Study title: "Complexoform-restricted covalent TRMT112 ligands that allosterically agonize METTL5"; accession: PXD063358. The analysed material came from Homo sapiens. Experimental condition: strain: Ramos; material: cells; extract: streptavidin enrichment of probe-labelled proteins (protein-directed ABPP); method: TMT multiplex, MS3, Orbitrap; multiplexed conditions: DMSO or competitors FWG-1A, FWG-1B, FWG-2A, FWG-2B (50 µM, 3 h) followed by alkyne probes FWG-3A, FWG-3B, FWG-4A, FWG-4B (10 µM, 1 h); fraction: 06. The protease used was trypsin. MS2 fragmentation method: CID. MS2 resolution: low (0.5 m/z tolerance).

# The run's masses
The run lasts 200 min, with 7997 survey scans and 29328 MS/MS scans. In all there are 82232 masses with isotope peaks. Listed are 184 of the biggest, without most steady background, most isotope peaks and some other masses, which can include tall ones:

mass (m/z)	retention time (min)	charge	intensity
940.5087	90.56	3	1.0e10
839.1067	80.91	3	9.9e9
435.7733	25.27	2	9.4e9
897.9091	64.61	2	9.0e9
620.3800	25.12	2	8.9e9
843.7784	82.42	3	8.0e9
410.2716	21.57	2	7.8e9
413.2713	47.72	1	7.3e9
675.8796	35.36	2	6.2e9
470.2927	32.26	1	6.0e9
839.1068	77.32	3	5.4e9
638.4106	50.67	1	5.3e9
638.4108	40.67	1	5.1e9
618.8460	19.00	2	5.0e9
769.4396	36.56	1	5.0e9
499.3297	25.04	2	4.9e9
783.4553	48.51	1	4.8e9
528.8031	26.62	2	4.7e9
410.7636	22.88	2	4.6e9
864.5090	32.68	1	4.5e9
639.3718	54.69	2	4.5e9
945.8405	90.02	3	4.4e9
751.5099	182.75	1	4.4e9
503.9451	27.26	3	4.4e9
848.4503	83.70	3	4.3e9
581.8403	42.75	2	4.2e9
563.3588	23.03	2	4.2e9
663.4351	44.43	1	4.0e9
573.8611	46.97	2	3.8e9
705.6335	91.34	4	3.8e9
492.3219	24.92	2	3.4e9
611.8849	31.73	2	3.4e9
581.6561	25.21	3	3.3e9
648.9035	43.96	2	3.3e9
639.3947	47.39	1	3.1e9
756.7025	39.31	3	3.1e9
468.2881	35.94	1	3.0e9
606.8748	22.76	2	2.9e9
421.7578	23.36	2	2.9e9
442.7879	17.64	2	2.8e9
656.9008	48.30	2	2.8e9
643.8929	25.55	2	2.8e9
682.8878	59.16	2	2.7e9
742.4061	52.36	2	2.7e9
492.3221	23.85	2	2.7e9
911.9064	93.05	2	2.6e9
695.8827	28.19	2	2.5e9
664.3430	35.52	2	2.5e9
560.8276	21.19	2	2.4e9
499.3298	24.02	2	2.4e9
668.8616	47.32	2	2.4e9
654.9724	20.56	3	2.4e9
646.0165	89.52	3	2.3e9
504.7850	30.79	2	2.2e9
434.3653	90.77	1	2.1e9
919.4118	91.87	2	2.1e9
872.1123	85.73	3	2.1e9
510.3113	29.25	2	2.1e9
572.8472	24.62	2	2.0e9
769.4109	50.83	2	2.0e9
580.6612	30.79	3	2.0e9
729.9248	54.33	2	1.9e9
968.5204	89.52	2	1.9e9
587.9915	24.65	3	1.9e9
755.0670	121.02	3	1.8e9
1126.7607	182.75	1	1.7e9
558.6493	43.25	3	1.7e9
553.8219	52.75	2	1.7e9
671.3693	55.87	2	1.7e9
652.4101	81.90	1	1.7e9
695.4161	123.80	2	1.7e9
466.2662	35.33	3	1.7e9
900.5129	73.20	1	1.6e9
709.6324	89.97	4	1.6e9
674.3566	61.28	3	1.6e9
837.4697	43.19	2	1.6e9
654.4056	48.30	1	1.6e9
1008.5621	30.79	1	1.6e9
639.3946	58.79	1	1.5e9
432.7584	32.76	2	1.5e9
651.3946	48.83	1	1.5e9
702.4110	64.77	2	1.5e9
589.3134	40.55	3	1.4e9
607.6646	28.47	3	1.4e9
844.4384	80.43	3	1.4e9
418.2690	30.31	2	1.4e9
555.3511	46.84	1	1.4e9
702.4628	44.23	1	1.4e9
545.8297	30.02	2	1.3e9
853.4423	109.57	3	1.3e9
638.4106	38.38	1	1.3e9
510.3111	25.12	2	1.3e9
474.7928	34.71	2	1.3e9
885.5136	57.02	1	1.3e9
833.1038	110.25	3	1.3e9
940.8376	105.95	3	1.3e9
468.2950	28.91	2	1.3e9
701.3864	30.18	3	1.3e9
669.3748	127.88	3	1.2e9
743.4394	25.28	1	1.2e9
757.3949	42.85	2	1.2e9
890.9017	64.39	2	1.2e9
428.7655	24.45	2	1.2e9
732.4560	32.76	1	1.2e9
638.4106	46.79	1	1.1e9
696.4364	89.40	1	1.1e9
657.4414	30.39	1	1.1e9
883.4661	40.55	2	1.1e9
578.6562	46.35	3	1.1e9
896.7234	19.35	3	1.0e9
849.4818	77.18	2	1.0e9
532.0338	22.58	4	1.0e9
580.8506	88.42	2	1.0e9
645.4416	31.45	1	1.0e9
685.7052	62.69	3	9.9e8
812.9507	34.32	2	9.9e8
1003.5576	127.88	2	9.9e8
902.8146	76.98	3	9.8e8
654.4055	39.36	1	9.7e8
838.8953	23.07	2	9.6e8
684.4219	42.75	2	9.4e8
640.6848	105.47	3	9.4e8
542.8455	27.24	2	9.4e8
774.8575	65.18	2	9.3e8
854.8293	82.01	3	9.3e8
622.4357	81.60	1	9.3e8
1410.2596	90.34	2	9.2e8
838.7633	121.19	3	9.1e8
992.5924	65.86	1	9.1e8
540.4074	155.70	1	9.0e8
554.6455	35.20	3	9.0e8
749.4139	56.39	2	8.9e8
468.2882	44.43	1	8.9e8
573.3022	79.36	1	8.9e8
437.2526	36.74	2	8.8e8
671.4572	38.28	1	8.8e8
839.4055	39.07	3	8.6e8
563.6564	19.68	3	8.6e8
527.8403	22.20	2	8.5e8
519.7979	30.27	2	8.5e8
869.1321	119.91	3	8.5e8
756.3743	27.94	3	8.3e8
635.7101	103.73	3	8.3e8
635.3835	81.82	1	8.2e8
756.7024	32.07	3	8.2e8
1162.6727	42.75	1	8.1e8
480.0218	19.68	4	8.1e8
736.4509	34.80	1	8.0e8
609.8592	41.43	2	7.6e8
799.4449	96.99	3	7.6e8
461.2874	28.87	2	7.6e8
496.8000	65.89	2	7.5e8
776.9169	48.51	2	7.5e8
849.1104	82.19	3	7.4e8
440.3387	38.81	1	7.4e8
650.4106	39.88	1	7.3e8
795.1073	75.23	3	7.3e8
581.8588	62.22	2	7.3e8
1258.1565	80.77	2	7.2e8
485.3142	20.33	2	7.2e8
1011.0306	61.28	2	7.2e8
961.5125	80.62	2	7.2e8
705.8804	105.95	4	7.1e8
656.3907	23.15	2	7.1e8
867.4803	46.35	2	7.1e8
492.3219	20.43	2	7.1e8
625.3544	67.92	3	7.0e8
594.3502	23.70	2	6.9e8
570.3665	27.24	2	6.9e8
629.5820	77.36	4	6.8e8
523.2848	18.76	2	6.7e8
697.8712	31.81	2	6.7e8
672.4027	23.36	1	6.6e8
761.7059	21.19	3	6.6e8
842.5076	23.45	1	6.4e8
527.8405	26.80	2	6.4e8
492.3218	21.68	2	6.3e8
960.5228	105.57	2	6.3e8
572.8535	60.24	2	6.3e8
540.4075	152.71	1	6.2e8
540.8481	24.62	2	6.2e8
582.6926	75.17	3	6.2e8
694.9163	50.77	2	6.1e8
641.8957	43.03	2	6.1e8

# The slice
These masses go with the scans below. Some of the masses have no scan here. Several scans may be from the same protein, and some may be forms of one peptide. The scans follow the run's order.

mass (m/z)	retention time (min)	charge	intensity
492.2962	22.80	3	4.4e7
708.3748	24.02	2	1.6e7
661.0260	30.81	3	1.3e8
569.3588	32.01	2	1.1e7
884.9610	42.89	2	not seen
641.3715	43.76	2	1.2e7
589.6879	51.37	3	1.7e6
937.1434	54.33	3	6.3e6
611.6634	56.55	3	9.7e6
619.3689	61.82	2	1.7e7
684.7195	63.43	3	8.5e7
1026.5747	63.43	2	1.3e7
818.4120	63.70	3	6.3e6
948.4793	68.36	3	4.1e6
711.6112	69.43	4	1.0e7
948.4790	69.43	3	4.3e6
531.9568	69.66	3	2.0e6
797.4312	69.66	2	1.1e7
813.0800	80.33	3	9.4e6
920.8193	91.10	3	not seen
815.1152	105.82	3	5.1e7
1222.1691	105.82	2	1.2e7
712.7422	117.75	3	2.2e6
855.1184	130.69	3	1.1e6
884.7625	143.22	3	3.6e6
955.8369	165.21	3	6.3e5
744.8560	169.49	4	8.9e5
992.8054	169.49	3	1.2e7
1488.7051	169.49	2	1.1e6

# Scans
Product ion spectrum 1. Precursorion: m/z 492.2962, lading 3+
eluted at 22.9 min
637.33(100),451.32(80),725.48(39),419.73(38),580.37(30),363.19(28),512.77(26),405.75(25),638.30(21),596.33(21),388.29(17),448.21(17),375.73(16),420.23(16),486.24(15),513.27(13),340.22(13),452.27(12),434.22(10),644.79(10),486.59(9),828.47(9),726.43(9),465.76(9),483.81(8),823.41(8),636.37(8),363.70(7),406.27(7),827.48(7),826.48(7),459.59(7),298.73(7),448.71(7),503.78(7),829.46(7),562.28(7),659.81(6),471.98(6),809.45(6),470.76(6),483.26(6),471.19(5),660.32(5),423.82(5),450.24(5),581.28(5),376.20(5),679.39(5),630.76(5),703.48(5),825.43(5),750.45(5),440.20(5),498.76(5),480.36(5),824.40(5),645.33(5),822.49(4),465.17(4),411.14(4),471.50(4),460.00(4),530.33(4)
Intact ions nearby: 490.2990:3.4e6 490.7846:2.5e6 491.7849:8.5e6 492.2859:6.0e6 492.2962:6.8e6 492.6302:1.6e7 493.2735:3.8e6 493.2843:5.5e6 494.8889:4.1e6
Top hit: YK[TMTpro]ELGEK[TMTpro] [95%]
From: Protein disulfide-isomerase A3 (PDIA3, P30101)
Assigned peaks:
451.32: y1 +K[TMTpro]
580.37: y2 +E
637.33: y3 +G
750.45: y4 +L
375.73: y4^2
596.33: b2 +YK[TMTpro]
725.48: b3 +E
363.19: b3^2
419.73: b4^2 +L
448.21: b5^2 +G
512.77: b6^2 +E
486.59: p-H2O^3
452.27: y1 iso1
581.28: y2 iso1
638.30: y3 iso1
726.43: b3 iso1

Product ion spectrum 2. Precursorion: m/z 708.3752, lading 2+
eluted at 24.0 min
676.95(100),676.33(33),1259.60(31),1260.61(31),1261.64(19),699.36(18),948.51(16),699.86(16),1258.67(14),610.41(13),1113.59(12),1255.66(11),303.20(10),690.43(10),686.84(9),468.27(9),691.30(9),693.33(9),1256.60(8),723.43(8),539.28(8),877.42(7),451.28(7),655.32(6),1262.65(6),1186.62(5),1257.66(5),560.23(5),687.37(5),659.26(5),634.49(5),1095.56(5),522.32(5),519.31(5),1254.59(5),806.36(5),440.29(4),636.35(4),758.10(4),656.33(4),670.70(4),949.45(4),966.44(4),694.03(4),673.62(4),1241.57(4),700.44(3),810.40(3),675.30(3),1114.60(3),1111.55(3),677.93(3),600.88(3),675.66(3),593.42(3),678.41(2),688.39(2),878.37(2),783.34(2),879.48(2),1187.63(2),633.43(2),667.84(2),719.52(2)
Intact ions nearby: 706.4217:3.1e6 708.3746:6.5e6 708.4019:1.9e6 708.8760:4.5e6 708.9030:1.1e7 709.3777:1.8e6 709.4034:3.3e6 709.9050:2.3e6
Top hit: [TMTpro]-YAAISSSEQR [99%]
From: RNA polymerase II elongation factor ELL (ELL, P55199)
Assigned peaks:
303.20: y2 +QR
519.31: y4 +SE
693.33: y6 +SS
806.36: y7 +I
877.42: y8 +A
948.51: y9 +A
468.27: b1 +[TMTpro]-Y
539.28: b2 +A
610.41: b3 +A
723.43: b4 +I
810.40: b5 +S
1113.59: b8 +SSE
1241.57: b9 +Q
675.30: y6-H2O
676.33: y6-NH3
966.44: b7-H2O
1095.56: b8-H2O
440.29: a1
699.36: p-H2O^2
878.37: y8 iso1
949.45: y9 iso1
1114.60: b8 iso1

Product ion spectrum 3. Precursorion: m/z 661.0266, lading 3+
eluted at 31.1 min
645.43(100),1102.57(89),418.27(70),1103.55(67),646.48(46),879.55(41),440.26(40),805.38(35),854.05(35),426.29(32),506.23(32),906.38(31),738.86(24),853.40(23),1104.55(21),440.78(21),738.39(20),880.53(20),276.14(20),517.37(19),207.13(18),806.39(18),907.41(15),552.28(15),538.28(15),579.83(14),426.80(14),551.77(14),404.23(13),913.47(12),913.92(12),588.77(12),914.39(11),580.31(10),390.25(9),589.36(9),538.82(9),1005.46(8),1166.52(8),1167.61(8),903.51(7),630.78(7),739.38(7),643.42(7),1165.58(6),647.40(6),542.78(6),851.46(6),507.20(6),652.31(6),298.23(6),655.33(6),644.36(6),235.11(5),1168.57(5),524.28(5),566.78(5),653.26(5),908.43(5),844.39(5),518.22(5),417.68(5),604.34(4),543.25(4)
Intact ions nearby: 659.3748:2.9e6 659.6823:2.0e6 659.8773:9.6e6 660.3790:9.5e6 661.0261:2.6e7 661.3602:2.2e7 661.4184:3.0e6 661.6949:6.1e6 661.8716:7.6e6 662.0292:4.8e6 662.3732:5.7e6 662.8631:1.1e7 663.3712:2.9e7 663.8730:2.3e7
Top hit: [TMTpro]-VLQPHPVTPSDTETR [99%]
From: Gem-associated protein 4 (GEMIN4, P57678)
Assigned peaks:
276.14: y2 +TR
506.23: y4 +TE
805.38: y7 +PSD
906.38: y8 +T
1005.46: y9 +V
1102.57: y10 +P
551.77: y10^2
404.23: b1 +[TMTpro]-V
517.37: b2 +L
645.43: b3 +Q
879.55: b5 +PH
440.26: b5^2
538.28: b7^2 +PV
588.77: b8^2 +T
738.86: b11^2 +PSD
853.40: b13^2 +TE
604.34: y5-NH3
542.78: y10-H2O^2
579.83: b8-H2O^2
507.20: y4 iso1
518.22: b2 iso1
646.48: b3 iso1
806.39: y7 iso1
880.53: b5 iso1
907.41: y8 iso1
1103.55: y10 iso1

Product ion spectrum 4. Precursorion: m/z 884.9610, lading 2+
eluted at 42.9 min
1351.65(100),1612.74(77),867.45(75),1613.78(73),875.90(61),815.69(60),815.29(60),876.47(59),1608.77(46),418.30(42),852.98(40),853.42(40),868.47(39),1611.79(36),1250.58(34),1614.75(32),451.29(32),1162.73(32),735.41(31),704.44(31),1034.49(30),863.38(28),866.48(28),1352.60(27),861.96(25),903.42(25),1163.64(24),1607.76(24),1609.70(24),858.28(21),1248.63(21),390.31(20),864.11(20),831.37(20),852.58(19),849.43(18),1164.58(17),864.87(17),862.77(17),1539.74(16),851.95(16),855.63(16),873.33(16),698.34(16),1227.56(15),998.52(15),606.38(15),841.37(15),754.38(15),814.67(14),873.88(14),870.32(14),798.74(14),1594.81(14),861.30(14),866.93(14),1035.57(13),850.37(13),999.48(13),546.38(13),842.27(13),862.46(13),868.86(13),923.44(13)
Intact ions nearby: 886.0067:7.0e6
Top hit: [TMTpro]-ITSEMGSASQANIR [99%]
From: HEAT repeat-containing protein 1 (HEATR1, Q9H583)
Assigned peaks:
903.42: y9
1034.49: y10 +M
1250.58: y12 +SE
1351.65: y13 +T
418.30: b1 +[TMTpro]-I
606.38: b3 +TS
735.41: b4 +E
866.48: b5 +M
923.44: b6 +G
1594.81: b13
849.43: b5-NH3
390.31: a1
875.90: p-H2O^2
1035.57: y10 iso1
1352.60: y13 iso1

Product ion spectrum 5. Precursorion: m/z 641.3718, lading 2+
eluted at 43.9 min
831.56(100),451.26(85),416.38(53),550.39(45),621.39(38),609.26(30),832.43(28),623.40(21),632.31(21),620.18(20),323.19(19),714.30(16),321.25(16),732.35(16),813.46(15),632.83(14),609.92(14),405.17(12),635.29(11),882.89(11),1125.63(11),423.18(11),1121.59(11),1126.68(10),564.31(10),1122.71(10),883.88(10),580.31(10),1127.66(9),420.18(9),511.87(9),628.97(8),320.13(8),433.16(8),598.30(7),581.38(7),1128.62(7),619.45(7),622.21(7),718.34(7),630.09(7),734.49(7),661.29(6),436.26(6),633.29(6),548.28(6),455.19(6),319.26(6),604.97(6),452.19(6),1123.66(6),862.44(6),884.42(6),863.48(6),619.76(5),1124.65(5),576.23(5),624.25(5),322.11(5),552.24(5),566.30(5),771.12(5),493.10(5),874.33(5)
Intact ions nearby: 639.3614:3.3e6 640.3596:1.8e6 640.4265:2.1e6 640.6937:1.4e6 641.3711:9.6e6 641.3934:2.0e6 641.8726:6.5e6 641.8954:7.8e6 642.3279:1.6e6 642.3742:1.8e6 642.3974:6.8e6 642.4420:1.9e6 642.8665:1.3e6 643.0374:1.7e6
Top hit: ETGYPLAVK[TMTpro] [98%]
From: Ubiquitin carboxyl-terminal hydrolase 5 (USP5, P45974)
Assigned peaks:
550.39: y2 +VK[TMTpro]
621.39: y3 +A
734.49: y4 +L
831.56: y5 +P
416.38: y5^2
548.28: b5
661.29: b6 +L
732.35: b7 +A
433.16: b4-H2O
714.30: b7-H2O
813.46: b8-H2O
423.18: a4
451.26: y1 or b4
632.31: p-H2O^2
622.21: y3 iso1
832.43: y5 iso1

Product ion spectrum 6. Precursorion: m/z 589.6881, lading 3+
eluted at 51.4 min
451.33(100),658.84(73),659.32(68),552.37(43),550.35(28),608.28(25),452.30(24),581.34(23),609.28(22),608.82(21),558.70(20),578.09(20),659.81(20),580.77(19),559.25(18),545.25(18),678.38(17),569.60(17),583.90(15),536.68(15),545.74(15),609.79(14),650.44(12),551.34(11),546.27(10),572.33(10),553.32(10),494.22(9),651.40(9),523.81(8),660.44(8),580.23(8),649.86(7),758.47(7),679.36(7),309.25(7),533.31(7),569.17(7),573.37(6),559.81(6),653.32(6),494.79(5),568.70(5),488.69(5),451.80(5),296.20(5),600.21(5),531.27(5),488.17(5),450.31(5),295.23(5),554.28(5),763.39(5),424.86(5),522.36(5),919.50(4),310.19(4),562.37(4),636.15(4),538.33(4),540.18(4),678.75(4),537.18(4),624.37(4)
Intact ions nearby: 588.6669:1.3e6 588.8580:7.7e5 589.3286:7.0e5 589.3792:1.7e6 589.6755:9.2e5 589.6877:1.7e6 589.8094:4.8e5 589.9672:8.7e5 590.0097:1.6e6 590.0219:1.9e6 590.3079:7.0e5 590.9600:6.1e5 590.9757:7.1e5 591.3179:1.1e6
Top hit: DK[TMTpro]ELEGLQVK[TMTpro] [98%]
From: Alpha-taxilin (TXLNA, P40222)
Assigned peaks:
451.33: y1 +K[TMTpro]
550.35: y2 +V
678.38: y3 +Q
424.86: y5^2 +GL
919.50: b5
488.69: b6^2 +G
545.25: b7^2 +L
658.84: b9^2 +QV
531.27: b2-NH3
583.90: p-H2O^3
551.34: y2 iso1

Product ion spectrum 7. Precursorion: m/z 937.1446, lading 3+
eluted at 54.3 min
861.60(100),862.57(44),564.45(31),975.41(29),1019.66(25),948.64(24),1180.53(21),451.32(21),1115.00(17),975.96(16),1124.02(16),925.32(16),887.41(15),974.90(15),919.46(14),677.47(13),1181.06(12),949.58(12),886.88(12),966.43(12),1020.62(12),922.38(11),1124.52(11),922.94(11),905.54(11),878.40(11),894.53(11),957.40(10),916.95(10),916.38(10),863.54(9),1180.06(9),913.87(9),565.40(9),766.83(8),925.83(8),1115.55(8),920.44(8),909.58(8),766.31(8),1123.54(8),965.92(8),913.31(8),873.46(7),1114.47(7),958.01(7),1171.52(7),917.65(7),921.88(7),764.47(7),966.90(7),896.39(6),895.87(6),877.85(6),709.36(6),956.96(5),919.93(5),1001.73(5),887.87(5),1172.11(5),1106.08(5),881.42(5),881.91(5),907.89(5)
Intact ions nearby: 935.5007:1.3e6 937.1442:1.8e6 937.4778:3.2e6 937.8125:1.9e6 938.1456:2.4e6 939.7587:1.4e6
Top hit: SSSSSSQPEHSAM[Oxidation]LVSTAASPSLIK[TMTpro] [90%]
From: Lamina-associated polypeptide 2, isoform alpha (TMPO, P42166)
Assigned peaks:
451.32: y1 +K[TMTpro]
564.45: y2 +I
677.47: y3 +L
764.47: y4 +S
861.60: y5 +P
948.64: y6 +S
1019.66: y7 +A
766.83: b15^2
895.87: b18^2 +STA
975.41: b20^2 +AS
1123.54: b23^2 +PSL
1180.06: b24^2 +I
1001.73: y7-H2O
958.01: y16-H2O^2
886.88: b18-H2O^2
965.92: b20-H2O^2
565.40: y2 iso1
862.57: y5 iso1
949.58: y6 iso1
1020.62: y7 iso1

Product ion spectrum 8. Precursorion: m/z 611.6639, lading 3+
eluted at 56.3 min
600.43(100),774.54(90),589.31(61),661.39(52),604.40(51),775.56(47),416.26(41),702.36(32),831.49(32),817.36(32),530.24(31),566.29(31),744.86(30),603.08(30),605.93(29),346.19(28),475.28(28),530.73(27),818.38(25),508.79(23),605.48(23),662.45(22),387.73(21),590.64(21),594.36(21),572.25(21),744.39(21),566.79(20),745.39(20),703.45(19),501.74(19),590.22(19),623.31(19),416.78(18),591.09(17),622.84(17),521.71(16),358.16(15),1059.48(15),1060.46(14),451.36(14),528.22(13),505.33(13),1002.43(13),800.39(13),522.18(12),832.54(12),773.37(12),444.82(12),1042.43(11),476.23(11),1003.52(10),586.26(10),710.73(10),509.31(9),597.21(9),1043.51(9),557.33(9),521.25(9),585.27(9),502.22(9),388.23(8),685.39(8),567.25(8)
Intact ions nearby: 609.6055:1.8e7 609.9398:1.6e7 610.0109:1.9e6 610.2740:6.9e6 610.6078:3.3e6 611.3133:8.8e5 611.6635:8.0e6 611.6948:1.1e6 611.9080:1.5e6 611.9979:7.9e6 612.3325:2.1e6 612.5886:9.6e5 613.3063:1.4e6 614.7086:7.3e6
Top hit: [TMTpro]-SLVGIGGQDLNEGNR [99%]
From: Plastin-2 (LCP1, P13796)
Assigned peaks:
346.19: y3 +GNR
475.28: y4 +E
589.31: y5 +N
702.36: y6 +L
817.36: y7 +D
1002.43: y9 +GQ
501.74: y9^2
1059.48: y10 +G
530.24: y10^2
505.33: b2 +[TMTpro]-SL
604.40: b3 +V
661.39: b4 +G
774.54: b5 +I
831.49: b6 +G
444.82: b7^2 +G
508.79: b8^2 +Q
566.29: b9^2 +D
622.84: b10^2 +L
744.39: b12^2 +NE
572.25: y5-NH3
605.93: p-H2O^3
476.23: y4 iso1
590.22: y5 iso1
605.48: b3 iso1
662.45: b4 iso1
703.45: y6 iso1
775.56: b5 iso1
832.54: b6 iso1
1003.52: y9 iso1

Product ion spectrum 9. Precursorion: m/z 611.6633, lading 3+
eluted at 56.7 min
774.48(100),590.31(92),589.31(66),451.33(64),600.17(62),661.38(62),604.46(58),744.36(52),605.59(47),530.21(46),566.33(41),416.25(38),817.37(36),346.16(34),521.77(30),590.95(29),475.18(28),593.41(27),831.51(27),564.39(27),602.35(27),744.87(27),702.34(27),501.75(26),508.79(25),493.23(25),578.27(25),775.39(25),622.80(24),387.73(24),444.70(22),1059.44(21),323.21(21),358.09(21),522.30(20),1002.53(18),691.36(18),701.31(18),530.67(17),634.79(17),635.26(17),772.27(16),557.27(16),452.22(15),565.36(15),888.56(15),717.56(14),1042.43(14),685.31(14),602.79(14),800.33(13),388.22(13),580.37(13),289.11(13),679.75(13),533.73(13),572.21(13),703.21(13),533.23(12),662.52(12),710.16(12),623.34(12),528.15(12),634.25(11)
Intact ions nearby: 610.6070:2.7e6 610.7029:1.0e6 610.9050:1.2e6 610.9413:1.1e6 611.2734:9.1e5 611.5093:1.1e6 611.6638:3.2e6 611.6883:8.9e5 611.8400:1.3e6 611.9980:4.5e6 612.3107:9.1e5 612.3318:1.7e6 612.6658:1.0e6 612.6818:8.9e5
Same precursor as scan 8 and at about the same time. Shared peaks include scan 8's y4, y5, y6, y7, y9, y9^2, y10 and y10^2.
Top hit: [TMTpro]-SLVGIGGQDLNEGNR [99%]
From: Plastin-2 (LCP1, P13796)
Assigned peaks:
289.11: y2 +NR
346.16: y3 +G
475.18: y4 +E
589.31: y5 +N
702.34: y6 +L
817.37: y7 +D
1002.53: y9 +GQ
501.75: y9^2
1059.44: y10 +G
530.21: y10^2
604.46: b3 +[TMTpro]-SLV
661.38: b4 +G
774.48: b5 +I
831.51: b6 +G
888.56: b7 +G
444.70: b7^2
508.79: b8^2 +Q
566.33: b9^2 +D
622.80: b10^2 +L
744.36: b12^2 +NE
572.21: y5-NH3
685.31: y6-NH3
662.52: b4 iso1
703.21: y6 iso1
775.39: b5 iso1

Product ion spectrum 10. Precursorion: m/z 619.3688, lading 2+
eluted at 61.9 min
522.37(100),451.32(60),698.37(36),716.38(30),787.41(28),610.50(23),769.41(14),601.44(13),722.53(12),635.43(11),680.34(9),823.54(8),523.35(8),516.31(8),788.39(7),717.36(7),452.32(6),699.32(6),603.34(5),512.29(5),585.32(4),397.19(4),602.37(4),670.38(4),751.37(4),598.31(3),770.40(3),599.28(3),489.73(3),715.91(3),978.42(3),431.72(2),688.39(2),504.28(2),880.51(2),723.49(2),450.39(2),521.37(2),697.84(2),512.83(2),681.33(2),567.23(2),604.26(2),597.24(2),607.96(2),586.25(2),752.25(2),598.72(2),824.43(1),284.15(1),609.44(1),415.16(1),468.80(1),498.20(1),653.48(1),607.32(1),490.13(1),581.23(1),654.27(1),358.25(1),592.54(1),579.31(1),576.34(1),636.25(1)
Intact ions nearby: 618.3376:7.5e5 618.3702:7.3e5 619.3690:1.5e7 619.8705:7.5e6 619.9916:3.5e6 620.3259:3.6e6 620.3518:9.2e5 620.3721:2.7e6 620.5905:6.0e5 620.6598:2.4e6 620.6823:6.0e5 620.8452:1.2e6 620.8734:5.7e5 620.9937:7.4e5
Top hit: DVSLTSLAK[TMTpro] [99%]
From: Gem-associated protein 4 (GEMIN4, P57678)
Assigned peaks:
451.32: y1 +K[TMTpro]
522.37: y2 +A
635.43: y3 +L
722.53: y4 +S
823.54: y5 +T
512.29: y7^2 +SL
516.31: b5
603.34: b6 +S
716.38: b7 +L
787.41: b8 +A
504.28: y2-H2O
397.19: b4-H2O
585.32: b6-H2O
698.37: b7-H2O
769.41: b8-H2O
688.39: a7
610.50: p-H2O^2
452.32: y1 iso1
523.35: y2 iso1
586.25: b6-H2O iso1
604.26: b6 iso1
636.25: y3 iso1
699.32: b7-H2O iso1
717.36: b7 iso1
723.49: y4 iso1
770.40: b8-H2O iso1
788.39: b8 iso1
824.43: y5 iso1

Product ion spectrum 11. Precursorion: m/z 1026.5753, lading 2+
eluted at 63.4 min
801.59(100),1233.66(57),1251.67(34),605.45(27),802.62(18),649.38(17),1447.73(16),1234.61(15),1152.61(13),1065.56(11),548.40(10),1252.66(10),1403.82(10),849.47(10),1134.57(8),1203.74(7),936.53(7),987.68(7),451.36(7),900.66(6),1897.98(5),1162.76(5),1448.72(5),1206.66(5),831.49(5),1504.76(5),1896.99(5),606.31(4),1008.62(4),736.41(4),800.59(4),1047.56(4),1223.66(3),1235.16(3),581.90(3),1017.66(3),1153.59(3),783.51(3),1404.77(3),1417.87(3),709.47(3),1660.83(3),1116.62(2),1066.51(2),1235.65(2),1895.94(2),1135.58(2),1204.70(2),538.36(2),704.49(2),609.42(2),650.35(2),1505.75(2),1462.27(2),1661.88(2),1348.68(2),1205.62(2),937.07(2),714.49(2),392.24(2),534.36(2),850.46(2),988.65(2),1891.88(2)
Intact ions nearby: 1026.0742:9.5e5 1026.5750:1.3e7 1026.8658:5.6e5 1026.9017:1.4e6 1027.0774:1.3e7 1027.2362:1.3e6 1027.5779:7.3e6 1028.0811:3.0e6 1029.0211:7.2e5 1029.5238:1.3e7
Top hit: [TMTpro]-SAADSISESVPVGPK[TMTpro] [99%]
From: Ubiquitin carboxyl-terminal hydrolase 5 (USP5, P45974)
Assigned peaks:
451.36: y1 +K[TMTpro]
548.40: y2 +P
605.45: y3 +G
704.49: y4 +V
801.59: y5 +P
900.66: y6 +V
987.68: y7 +S
1116.62: y8 +E
1203.74: y9 +S
1403.82: y11 +SI
1660.83: y14 +AAD
392.24: b1 +[TMTpro]-S
534.36: b3 +AA
649.38: b4 +D
736.41: b5 +S
849.47: b6 +I
936.53: b7 +S
1065.56: b8 +E
1152.61: b9 +S
1251.67: b10 +V
1348.68: b11 +P
1447.73: b12 +V
1504.76: b13 +G
783.51: y5-H2O
831.49: b6-H2O
1047.56: b8-H2O
1134.57: b9-H2O
1233.66: b10-H2O
1223.66: a10
1017.66: p-H2O^2
606.31: y3 iso1
650.35: b4 iso1
802.62: y5 iso1
850.46: b6 iso1
988.65: y7 iso1
1066.51: b8 iso1
1153.59: b9 iso1
1204.70: y9 iso1
1234.61: b10-H2O iso1
1252.66: b10 iso1
1404.77: y11 iso1
1448.72: b12 iso1
1505.75: b13 iso1
1661.88: y14 iso1

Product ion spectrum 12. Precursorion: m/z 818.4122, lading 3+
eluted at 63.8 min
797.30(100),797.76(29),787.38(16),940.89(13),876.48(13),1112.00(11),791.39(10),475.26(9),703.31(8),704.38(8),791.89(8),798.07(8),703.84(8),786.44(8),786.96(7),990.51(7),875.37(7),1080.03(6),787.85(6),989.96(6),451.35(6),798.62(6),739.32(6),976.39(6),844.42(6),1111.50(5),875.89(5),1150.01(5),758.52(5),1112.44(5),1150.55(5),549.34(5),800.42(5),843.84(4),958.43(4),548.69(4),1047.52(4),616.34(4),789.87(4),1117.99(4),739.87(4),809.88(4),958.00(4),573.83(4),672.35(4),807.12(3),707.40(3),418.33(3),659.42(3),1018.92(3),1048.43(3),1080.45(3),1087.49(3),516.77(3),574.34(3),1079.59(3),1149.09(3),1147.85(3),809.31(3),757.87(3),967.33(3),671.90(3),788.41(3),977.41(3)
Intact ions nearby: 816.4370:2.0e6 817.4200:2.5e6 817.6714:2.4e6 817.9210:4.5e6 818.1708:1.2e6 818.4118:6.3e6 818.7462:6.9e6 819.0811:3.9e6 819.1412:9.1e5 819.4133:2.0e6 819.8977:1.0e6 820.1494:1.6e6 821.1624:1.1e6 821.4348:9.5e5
Top hit: [TMTpro]-VREITENLM[Oxidation]ATGDLDQDGR [90%]
From: Plastin-2 (LCP1, P13796)
Assigned peaks:
475.26: y4
703.31: y6 +LD
875.37: y8 +GD
976.39: y9 +T
1047.52: y10 +A
1112.00: b17^2
977.41: y9 iso1
1048.43: y10 iso1

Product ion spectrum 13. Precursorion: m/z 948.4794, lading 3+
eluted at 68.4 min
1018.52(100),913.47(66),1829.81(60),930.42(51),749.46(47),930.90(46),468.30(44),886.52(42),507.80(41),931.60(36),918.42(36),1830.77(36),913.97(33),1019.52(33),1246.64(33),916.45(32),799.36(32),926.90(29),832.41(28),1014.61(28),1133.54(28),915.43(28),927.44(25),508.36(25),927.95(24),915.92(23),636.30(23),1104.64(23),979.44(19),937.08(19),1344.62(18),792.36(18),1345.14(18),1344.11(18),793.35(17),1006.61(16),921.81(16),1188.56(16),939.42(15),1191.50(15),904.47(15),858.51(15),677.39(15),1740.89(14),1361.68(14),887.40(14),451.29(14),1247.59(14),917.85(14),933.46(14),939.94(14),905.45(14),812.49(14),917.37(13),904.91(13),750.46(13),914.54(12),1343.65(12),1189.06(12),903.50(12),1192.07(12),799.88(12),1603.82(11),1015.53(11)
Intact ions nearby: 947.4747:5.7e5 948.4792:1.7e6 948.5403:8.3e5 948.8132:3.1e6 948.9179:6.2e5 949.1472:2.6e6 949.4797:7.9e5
Top hit: YPALHK[TMTpro]PENQDIDWGALEGETR [90%]
From: Plastin-2 (LCP1, P13796)
Assigned peaks:
832.41: y8
1018.52: y9 +W
1133.54: y10 +D
1246.64: y11 +I
1361.68: y12 +D
1603.82: y14 +NQ
1829.81: y16 +PE
915.43: y16^2
1014.61: b6
507.80: b6^2
799.36: b11^2
913.47: b13^2 +ID
1006.61: b14^2 +W
1343.65: y12-H2O
1344.62: y12-NH3
904.47: b13-H2O^2
1015.53: b6 iso1
1019.52: y9 iso1
1247.59: y11 iso1
1830.77: y16 iso1

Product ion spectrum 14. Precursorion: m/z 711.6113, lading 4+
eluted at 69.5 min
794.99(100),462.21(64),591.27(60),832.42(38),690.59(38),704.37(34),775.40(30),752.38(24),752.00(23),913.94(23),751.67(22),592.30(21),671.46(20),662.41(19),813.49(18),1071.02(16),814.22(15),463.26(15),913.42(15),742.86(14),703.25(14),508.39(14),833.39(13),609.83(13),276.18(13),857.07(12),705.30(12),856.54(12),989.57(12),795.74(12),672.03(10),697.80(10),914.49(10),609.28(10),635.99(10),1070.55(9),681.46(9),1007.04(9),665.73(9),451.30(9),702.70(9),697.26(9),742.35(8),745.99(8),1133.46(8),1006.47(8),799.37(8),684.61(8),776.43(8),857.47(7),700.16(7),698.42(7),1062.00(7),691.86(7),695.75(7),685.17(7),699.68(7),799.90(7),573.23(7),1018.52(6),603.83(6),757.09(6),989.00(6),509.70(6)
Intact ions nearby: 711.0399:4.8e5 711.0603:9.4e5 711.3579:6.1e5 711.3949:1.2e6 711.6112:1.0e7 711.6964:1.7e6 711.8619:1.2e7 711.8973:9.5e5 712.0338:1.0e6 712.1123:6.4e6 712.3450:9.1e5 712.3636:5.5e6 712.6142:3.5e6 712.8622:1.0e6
Same neutral mass as scan 13, at another charge. The peaks in common include that scan's b11^2, b13^2, b14^2, y8, y9 and y10.
Top hit: YPALHK[TMTpro]PENQDIDWGALEGETR [99%]
From: Plastin-2 (LCP1, P13796)
Assigned peaks:
276.18: y2 +TR
462.21: y4 +GE
591.27: y5 +E
704.37: y6 +L
775.40: y7 +A
832.42: y8 +G
1018.52: y9 +W
509.70: y9^2
1133.46: y10 +D
681.46: y12^2 +DI
799.37: b11^2
913.94: b13^2 +ID
1006.47: b14^2 +W
690.59: b15^3 +G
1071.02: b16^2 +A
752.00: b17^3 +L
794.99: b18^3 +E
857.07: b20^3 +GE
573.23: y5-H2O
463.26: y4 iso1
592.30: y5 iso1
705.30: y6 iso1
776.43: y7 iso1
833.39: y8 iso1

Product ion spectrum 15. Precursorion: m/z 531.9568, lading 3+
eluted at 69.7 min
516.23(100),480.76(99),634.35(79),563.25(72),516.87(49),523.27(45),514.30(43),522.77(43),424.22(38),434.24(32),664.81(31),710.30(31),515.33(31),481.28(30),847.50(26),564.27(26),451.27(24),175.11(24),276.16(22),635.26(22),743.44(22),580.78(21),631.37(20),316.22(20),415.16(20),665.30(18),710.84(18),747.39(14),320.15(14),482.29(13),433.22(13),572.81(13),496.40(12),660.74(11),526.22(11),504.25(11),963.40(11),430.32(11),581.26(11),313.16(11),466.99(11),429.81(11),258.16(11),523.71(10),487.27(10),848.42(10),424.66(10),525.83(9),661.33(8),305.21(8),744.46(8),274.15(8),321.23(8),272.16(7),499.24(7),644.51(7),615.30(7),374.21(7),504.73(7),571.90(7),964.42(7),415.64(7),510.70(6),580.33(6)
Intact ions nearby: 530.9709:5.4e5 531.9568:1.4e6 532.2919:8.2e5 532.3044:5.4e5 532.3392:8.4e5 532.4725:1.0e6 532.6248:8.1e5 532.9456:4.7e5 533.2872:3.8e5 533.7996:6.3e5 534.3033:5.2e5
Top hit: [TMTpro]-QVVSELAEC[Carbamidomethyl]VR [99%]
From: Gem-associated protein 4 (GEMIN4, P57678)
Assigned peaks:
175.11: y1 +R
274.15: y2 +V
434.24: y3 +C[Carbamidomethyl]
563.25: y4 +E
634.35: y5 +A
747.39: y6 +L
374.21: y6^2
963.40: y8 +SE
433.22: b1 +[TMTpro]-Q
631.37: b3 +VV
847.50: b5 +SE
424.22: b5^2
480.76: b6^2 +L
516.23: b7^2 +A
661.33: b9^2 +EC[Carbamidomethyl]
710.30: b10^2 +V
514.30: b2-H2O
571.90: b8-H2O^2
581.26: y10^2 or b8^2
526.22: p-H2O^3
564.27: y4 iso1
635.26: y5 iso1
848.42: b5 iso1
964.42: y8 iso1

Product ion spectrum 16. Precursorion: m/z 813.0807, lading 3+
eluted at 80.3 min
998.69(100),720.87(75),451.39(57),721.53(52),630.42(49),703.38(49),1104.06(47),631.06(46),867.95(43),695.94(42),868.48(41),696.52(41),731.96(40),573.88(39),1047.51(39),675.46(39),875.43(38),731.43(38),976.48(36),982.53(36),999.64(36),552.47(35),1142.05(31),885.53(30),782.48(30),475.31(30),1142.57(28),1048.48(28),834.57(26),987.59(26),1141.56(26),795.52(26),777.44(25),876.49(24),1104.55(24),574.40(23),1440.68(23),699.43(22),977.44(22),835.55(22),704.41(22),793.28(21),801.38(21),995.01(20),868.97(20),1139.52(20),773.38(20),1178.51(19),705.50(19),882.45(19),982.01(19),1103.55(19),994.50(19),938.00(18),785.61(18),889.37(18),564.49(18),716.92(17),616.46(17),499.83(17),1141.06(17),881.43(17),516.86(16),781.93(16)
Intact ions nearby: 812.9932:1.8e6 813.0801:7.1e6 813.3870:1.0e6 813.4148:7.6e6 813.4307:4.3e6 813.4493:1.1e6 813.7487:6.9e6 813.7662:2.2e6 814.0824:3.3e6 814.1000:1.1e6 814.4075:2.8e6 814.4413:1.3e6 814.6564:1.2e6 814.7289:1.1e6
Compared with scan 12, this peptide measures about 15.99 Da lighter. The peaks in common include scan 12's y4, y6, y8, y9 and y10. Shifted by that mass, divided by the ion's charge: scan 12's b17^2 to 1103.55.
Top hit: [TMTpro]-VREITENLMATGDLDQDGR [99%]
From: Plastin-2 (LCP1, P13796)
Assigned peaks:
475.31: y4
703.38: y6 +LD
875.43: y8 +GD
976.48: y9 +T
1047.51: y10 +A
1178.51: y11 +M
516.86: b6^2
573.88: b7^2 +N
630.42: b8^2 +L
695.94: b9^2 +M
731.43: b10^2 +A
781.93: b11^2 +T
867.95: b13^2 +GD
982.01: b15^2 +LD
1103.55: b17^2 +QD
785.61: b4-NH3
885.53: b5-H2O
801.38: y7-NH3 or b12-H2O^2
704.41: y6 iso1
876.49: y8 iso1
977.44: y9 iso1
1048.48: y10 iso1

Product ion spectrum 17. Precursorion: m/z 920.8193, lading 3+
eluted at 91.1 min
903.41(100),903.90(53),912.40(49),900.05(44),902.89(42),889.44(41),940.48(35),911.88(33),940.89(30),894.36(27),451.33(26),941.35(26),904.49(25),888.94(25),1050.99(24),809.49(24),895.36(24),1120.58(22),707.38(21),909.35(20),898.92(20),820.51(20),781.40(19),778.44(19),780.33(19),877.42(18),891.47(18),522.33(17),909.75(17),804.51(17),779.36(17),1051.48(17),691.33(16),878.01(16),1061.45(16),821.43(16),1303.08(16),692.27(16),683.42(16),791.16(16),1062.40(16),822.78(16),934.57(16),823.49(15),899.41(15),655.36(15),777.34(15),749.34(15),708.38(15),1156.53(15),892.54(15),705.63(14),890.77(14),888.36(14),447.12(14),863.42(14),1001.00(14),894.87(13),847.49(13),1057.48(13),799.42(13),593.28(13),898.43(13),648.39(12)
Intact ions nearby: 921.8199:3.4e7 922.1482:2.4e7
Top hit: no confident match

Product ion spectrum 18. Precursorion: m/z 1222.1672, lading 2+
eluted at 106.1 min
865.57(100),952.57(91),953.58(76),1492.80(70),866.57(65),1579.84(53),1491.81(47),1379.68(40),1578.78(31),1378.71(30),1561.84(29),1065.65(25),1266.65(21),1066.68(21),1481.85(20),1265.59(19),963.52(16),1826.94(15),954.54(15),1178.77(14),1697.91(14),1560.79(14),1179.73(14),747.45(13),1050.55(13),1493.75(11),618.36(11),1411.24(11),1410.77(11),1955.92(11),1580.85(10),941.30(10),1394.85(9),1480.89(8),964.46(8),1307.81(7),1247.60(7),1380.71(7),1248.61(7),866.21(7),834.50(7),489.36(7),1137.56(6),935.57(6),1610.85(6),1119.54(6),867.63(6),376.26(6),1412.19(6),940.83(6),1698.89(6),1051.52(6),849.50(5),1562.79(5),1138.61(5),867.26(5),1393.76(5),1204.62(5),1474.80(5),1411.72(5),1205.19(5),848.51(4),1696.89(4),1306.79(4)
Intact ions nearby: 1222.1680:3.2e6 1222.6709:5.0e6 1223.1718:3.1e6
Top hit: [TMTpro]-ALEESESSQLISPPLAQAIR [99%]
From: Lamina-associated polypeptide 2, isoform alpha (TMPO, P42166)
Assigned peaks:
865.57: y8
952.57: y9 +S
1065.65: y10 +I
1178.77: y11 +L
1306.79: y12 +Q
1393.76: y13 +S
1480.89: y14 +S
1696.89: y16 +SE
376.26: b1 +[TMTpro]-A
489.36: b2 +L
618.36: b3 +E
747.45: b4 +E
834.50: b5 +S
963.52: b6 +E
1050.55: b7 +S
1137.56: b8 +S
1265.59: b9 +Q
1378.71: b10 +L
1491.81: b11 +I
1578.78: b12 +S
848.51: y8-NH3
1119.54: b8-H2O
1247.60: b9-H2O
1474.80: b11-NH3
1560.79: b12-H2O
1561.84: b12-NH3
964.46: b6 iso1
1051.52: b7 iso1
1066.68: y10 iso1
1138.61: b8 iso1
1562.79: b12-NH3 iso1

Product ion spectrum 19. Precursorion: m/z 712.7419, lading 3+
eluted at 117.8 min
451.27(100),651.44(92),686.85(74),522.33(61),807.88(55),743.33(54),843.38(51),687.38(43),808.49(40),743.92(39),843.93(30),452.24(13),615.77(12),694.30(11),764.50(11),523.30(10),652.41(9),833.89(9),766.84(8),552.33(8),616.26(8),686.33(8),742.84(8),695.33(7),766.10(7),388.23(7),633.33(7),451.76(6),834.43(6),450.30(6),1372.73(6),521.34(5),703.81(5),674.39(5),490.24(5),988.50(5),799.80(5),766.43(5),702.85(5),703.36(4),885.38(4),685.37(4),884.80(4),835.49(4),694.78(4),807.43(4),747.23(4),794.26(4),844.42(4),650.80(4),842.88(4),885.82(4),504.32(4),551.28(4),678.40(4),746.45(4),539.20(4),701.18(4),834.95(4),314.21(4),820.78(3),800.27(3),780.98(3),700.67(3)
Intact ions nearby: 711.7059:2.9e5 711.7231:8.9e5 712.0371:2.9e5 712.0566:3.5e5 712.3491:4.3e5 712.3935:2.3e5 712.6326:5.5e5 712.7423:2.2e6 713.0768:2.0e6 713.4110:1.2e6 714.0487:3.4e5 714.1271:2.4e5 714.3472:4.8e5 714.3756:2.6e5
Top hit: [TMTpro]-GQALQGELEAALEAK[TMTpro] [99%]
From: Pericentrin (PCNT, O95613)
Assigned peaks:
451.27: y1 +K[TMTpro]
522.33: y2 +A
651.44: y3 +E
764.50: y4 +L
490.24: b2 +[TMTpro]-GQ
674.39: b4 +AL
988.50: b7 +QGE
551.28: b8^2 +L
615.77: b9^2 +E
1372.73: b11 +AA
686.85: b11^2
743.33: b12^2 +L
807.88: b13^2 +E
843.38: b14^2 +A
504.32: y2-H2O
633.33: y3-H2O
746.45: y4-H2O
523.30: y2 iso1
652.41: y3 iso1

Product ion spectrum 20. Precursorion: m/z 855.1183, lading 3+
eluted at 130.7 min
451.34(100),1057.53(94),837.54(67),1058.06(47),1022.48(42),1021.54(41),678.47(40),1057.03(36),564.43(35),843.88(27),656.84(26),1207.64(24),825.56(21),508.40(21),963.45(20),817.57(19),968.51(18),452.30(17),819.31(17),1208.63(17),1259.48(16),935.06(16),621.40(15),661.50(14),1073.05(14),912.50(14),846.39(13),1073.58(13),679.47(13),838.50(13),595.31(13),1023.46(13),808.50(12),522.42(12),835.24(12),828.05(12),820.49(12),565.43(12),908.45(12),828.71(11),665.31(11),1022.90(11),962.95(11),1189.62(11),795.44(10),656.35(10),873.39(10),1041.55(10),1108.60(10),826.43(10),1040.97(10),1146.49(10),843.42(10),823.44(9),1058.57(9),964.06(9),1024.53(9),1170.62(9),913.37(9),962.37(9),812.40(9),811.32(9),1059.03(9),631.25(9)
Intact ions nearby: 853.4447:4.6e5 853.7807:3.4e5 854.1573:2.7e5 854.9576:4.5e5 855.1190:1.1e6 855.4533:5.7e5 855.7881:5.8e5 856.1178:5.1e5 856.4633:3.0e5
Top hit: [TMTpro]-M[Oxidation]VEDLISVGEEESFNLK[TMTpro] [99%]
From: HEAT repeat-containing protein 1 (HEATR1, Q9H583)
Assigned peaks:
451.34: y1 +K[TMTpro]
564.43: y2 +L
678.47: y3 +N
825.56: y4 +F
912.50: y5 +S
1041.55: y6 +E
1170.62: y7 +E
828.71: y12^2
795.44: b4
908.45: b5 +L
1021.54: b6 +I
1108.60: b7 +S
1207.64: b8 +V
808.50: y4-NH3
1189.62: b8-H2O
817.57: b12-H2O^2
1057.03: b16^2 or y16^2
565.43: y2 iso1
679.47: y3 iso1
913.37: y5 iso1
1208.63: b8 iso1

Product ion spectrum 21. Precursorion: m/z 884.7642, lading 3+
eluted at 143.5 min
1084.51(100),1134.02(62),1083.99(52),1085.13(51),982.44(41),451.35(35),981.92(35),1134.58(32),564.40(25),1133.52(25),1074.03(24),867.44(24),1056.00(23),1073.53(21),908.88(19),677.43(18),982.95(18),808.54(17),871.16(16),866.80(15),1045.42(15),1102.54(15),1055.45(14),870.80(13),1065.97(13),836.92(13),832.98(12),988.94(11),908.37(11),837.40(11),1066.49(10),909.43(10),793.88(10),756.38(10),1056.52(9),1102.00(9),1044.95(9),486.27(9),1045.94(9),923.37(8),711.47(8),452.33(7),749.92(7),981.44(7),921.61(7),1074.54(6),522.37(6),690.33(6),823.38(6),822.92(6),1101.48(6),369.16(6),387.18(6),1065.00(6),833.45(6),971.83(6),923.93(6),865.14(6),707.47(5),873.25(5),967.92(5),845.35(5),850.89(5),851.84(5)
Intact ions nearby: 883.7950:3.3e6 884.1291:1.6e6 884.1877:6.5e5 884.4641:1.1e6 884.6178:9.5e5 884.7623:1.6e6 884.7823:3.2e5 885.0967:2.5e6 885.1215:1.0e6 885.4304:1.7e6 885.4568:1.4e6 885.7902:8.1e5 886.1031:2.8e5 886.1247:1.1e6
Top hit: DASIVGFFDDSFSEAHSEFLK[TMTpro] [99%]
From: Protein disulfide-isomerase A3 (PDIA3, P30101)
Assigned peaks:
451.35: y1 +K[TMTpro]
564.40: y2 +L
711.47: y3 +F
749.92: y10^2
850.89: y12^2 +DS
908.88: y13^2 +D
982.44: y14^2 +F
1056.00: y15^2 +F
1084.51: y16^2 +G
1134.02: y17^2 +V
756.38: y17^3
387.18: b4
486.27: b5 +V
690.33: b7 +GF
837.40: b8 +F
1045.42: b19^2
1101.48: b20^2 +L
369.16: b4-H2O
793.88: y11^2 or y18^3
452.33: y1 iso1

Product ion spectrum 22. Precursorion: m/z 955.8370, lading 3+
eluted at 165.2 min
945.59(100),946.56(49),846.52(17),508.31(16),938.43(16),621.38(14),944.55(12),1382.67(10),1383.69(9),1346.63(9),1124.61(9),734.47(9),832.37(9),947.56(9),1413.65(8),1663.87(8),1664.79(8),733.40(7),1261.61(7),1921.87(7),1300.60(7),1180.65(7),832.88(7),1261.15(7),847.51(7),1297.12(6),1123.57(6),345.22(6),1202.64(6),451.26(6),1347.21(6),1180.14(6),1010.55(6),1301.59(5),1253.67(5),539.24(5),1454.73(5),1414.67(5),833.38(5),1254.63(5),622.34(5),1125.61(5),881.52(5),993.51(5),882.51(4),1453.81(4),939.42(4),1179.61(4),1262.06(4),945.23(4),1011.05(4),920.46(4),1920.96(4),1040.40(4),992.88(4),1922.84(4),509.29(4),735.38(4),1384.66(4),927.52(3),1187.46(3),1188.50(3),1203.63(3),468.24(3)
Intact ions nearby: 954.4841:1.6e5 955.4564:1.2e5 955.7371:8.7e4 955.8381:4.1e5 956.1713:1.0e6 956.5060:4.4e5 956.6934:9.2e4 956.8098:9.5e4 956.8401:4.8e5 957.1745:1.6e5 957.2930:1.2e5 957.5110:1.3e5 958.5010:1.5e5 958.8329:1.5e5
Top hit: [TMTpro]-LEGELVPC[Carbamidomethyl]PLAEENEFILYAVR [99%]
From: Sortilin-related receptor (SORL1, Q92673)
Assigned peaks:
345.22: y3 +AVR
508.31: y4 +Y
621.38: y5 +L
734.47: y6 +I
881.52: y7 +F
1124.61: y9 +NE
1253.67: y10 +E
1382.67: y11 +E
1453.81: y12 +A
1663.87: y14 +PL
832.37: y14^2
1920.96: y16 +PC[Carbamidomethyl]
733.40: b4
846.52: b5 +L
945.59: b6 +V
1202.64: b8 +PC[Carbamidomethyl]
1179.61: b18^2
1261.15: b19^2 +Y
1346.63: b21^2 +AV
927.52: b6-H2O
509.29: y4 iso1
622.34: y5 iso1
735.38: y6 iso1
847.51: b5 iso1
946.56: b6 iso1
1125.61: y9 iso1
1203.63: b8 iso1
1254.63: y10 iso1
1383.69: y11 iso1
1664.79: y14 iso1

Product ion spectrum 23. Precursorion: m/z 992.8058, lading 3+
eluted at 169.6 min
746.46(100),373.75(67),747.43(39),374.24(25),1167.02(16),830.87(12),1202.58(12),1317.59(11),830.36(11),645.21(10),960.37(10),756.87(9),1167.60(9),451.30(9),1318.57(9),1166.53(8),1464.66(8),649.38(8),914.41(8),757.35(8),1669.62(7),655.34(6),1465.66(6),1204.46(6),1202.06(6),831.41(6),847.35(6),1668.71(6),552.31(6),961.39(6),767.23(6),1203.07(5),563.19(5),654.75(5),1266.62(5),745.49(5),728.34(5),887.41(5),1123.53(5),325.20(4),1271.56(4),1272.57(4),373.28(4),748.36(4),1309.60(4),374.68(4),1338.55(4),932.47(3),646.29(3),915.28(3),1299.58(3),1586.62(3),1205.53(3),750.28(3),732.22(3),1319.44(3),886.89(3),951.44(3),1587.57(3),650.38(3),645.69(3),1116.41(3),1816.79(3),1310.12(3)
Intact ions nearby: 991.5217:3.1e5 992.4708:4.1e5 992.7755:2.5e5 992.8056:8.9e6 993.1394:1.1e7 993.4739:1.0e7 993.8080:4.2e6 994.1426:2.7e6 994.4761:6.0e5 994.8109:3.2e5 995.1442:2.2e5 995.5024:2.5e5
Top hit: [Acetyl]-ASTGSQASDIDEIFGFFNDGEPPTK[TMTpro] [99%]
From: Protein FAM118B (FAM118B, Q9BPY3)
Assigned peaks:
451.30: y1 +K[TMTpro]
552.31: y2 +T
649.38: y3 +P
325.20: y3^2
746.46: y4 +P
373.75: y4^2
932.47: y6 +GE
756.87: y11^2
830.87: y12^2 +F
887.41: y13^2 +I
951.44: y14^2 +E
1123.53: y17^2 +DID
1167.02: y18^2 +S
1202.58: y19^2 +A
1309.60: y21^2 +SQ
645.21: b7
732.22: b8 +S
847.35: b9 +D
960.37: b10 +I
1204.46: b12 +DE
1317.59: b13 +I
1464.66: b14 +F
1668.71: b16 +GF
914.41: y6-H2O
1299.58: b13-H2O
747.43: y4 iso1
915.28: y6-H2O iso1
961.39: b10 iso1
1205.53: b12 iso1
1318.57: b13 iso1
1465.66: b14 iso1
1669.62: b16 iso1

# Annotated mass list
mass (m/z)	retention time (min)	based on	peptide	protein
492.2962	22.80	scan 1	YK[TMTpro]ELGEK[TMTpro]	PDIA3
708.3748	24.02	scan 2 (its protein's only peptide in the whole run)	[TMTpro]-YAAISSSEQR	ELL (rests on one peptide)
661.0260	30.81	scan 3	[TMTpro]-VLQPHPVTPSDTETR	GEMIN4
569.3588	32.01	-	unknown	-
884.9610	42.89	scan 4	[TMTpro]-ITSEMGSASQANIR	HEATR1
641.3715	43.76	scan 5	ETGYPLAVK[TMTpro]	USP5
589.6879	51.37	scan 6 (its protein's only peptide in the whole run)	DK[TMTpro]ELEGLQVK[TMTpro]	TXLNA (rests on one peptide)
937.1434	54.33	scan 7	SSSSSSQPEHSAM[Oxidation]LVSTAASPSLIK[TMTpro]	TMPO
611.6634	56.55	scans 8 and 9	[TMTpro]-SLVGIGGQDLNEGNR	LCP1
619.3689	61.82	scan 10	DVSLTSLAK[TMTpro]	GEMIN4
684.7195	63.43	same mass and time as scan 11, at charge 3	[TMTpro]-SAADSISESVPVGPK[TMTpro]	USP5
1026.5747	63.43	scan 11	[TMTpro]-SAADSISESVPVGPK[TMTpro]	USP5
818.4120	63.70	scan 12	[TMTpro]-VREITENLM[Oxidation]ATGDLDQDGR	LCP1
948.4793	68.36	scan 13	YPALHK[TMTpro]PENQDIDWGALEGETR	LCP1
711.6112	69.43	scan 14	YPALHK[TMTpro]PENQDIDWGALEGETR	LCP1
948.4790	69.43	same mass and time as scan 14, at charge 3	YPALHK[TMTpro]PENQDIDWGALEGETR	LCP1
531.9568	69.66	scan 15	[TMTpro]-QVVSELAEC[Carbamidomethyl]VR	GEMIN4
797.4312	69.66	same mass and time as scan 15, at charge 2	[TMTpro]-QVVSELAEC[Carbamidomethyl]VR	GEMIN4
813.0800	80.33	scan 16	[TMTpro]-VREITENLMATGDLDQDGR	LCP1
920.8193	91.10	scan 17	unknown	-
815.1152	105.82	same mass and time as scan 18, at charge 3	[TMTpro]-ALEESESSQLISPPLAQAIR	TMPO
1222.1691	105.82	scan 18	[TMTpro]-ALEESESSQLISPPLAQAIR	TMPO
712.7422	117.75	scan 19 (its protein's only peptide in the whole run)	[TMTpro]-GQALQGELEAALEAK[TMTpro]	PCNT (rests on one peptide)
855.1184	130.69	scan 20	[TMTpro]-M[Oxidation]VEDLISVGEEESFNLK[TMTpro]	HEATR1
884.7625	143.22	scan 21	DASIVGFFDDSFSEAHSEFLK[TMTpro]	PDIA3
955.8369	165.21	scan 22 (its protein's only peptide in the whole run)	[TMTpro]-LEGELVPC[Carbamidomethyl]PLAEENEFILYAVR	SORL1 (rests on one peptide)
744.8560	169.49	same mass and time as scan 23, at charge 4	[Acetyl]-ASTGSQASDIDEIFGFFNDGEPPTK[TMTpro]	FAM118B
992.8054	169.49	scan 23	[Acetyl]-ASTGSQASDIDEIFGFFNDGEPPTK[TMTpro]	FAM118B
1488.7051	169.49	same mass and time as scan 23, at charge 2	[Acetyl]-ASTGSQASDIDEIFGFFNDGEPPTK[TMTpro]	FAM118B

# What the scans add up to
- Scans 1 and 21: 2 peptides of Protein disulfide-isomerase A3 (PDIA3, P30101). These scans cover residues 153-173 and 416-422 of its 505 residues.
- Scans 3, 10 and 15: 3 peptides of Gem-associated protein 4 (GEMIN4, P57678). These scans cover residues 77-91, 299-307 and 374-384 of its 1058 residues.
- Scans 4 and 20: 2 peptides of HEAT repeat-containing protein 1 (HEATR1, Q9H583). These scans cover residues 683-699 and 1792-1805 of its 2144 residues.
- Scans 5 and 11: 2 peptides of Ubiquitin carboxyl-terminal hydrolase 5 (USP5, P45974). These scans cover residues 239-247 and 779-793 of its 858 residues.
- Scans 7 and 18: 2 peptides of Lamina-associated polypeptide 2, isoform alpha (TMPO, P42166). These scans cover residues 291-315 and 359-378 of its 694 residues.
- Scans 8, 9, 12, 13, 14 and 16: 3 peptides of Plastin-2 (LCP1, P13796). These scans cover residues 50-68, 374-395 and 474-488 of its 627 residues.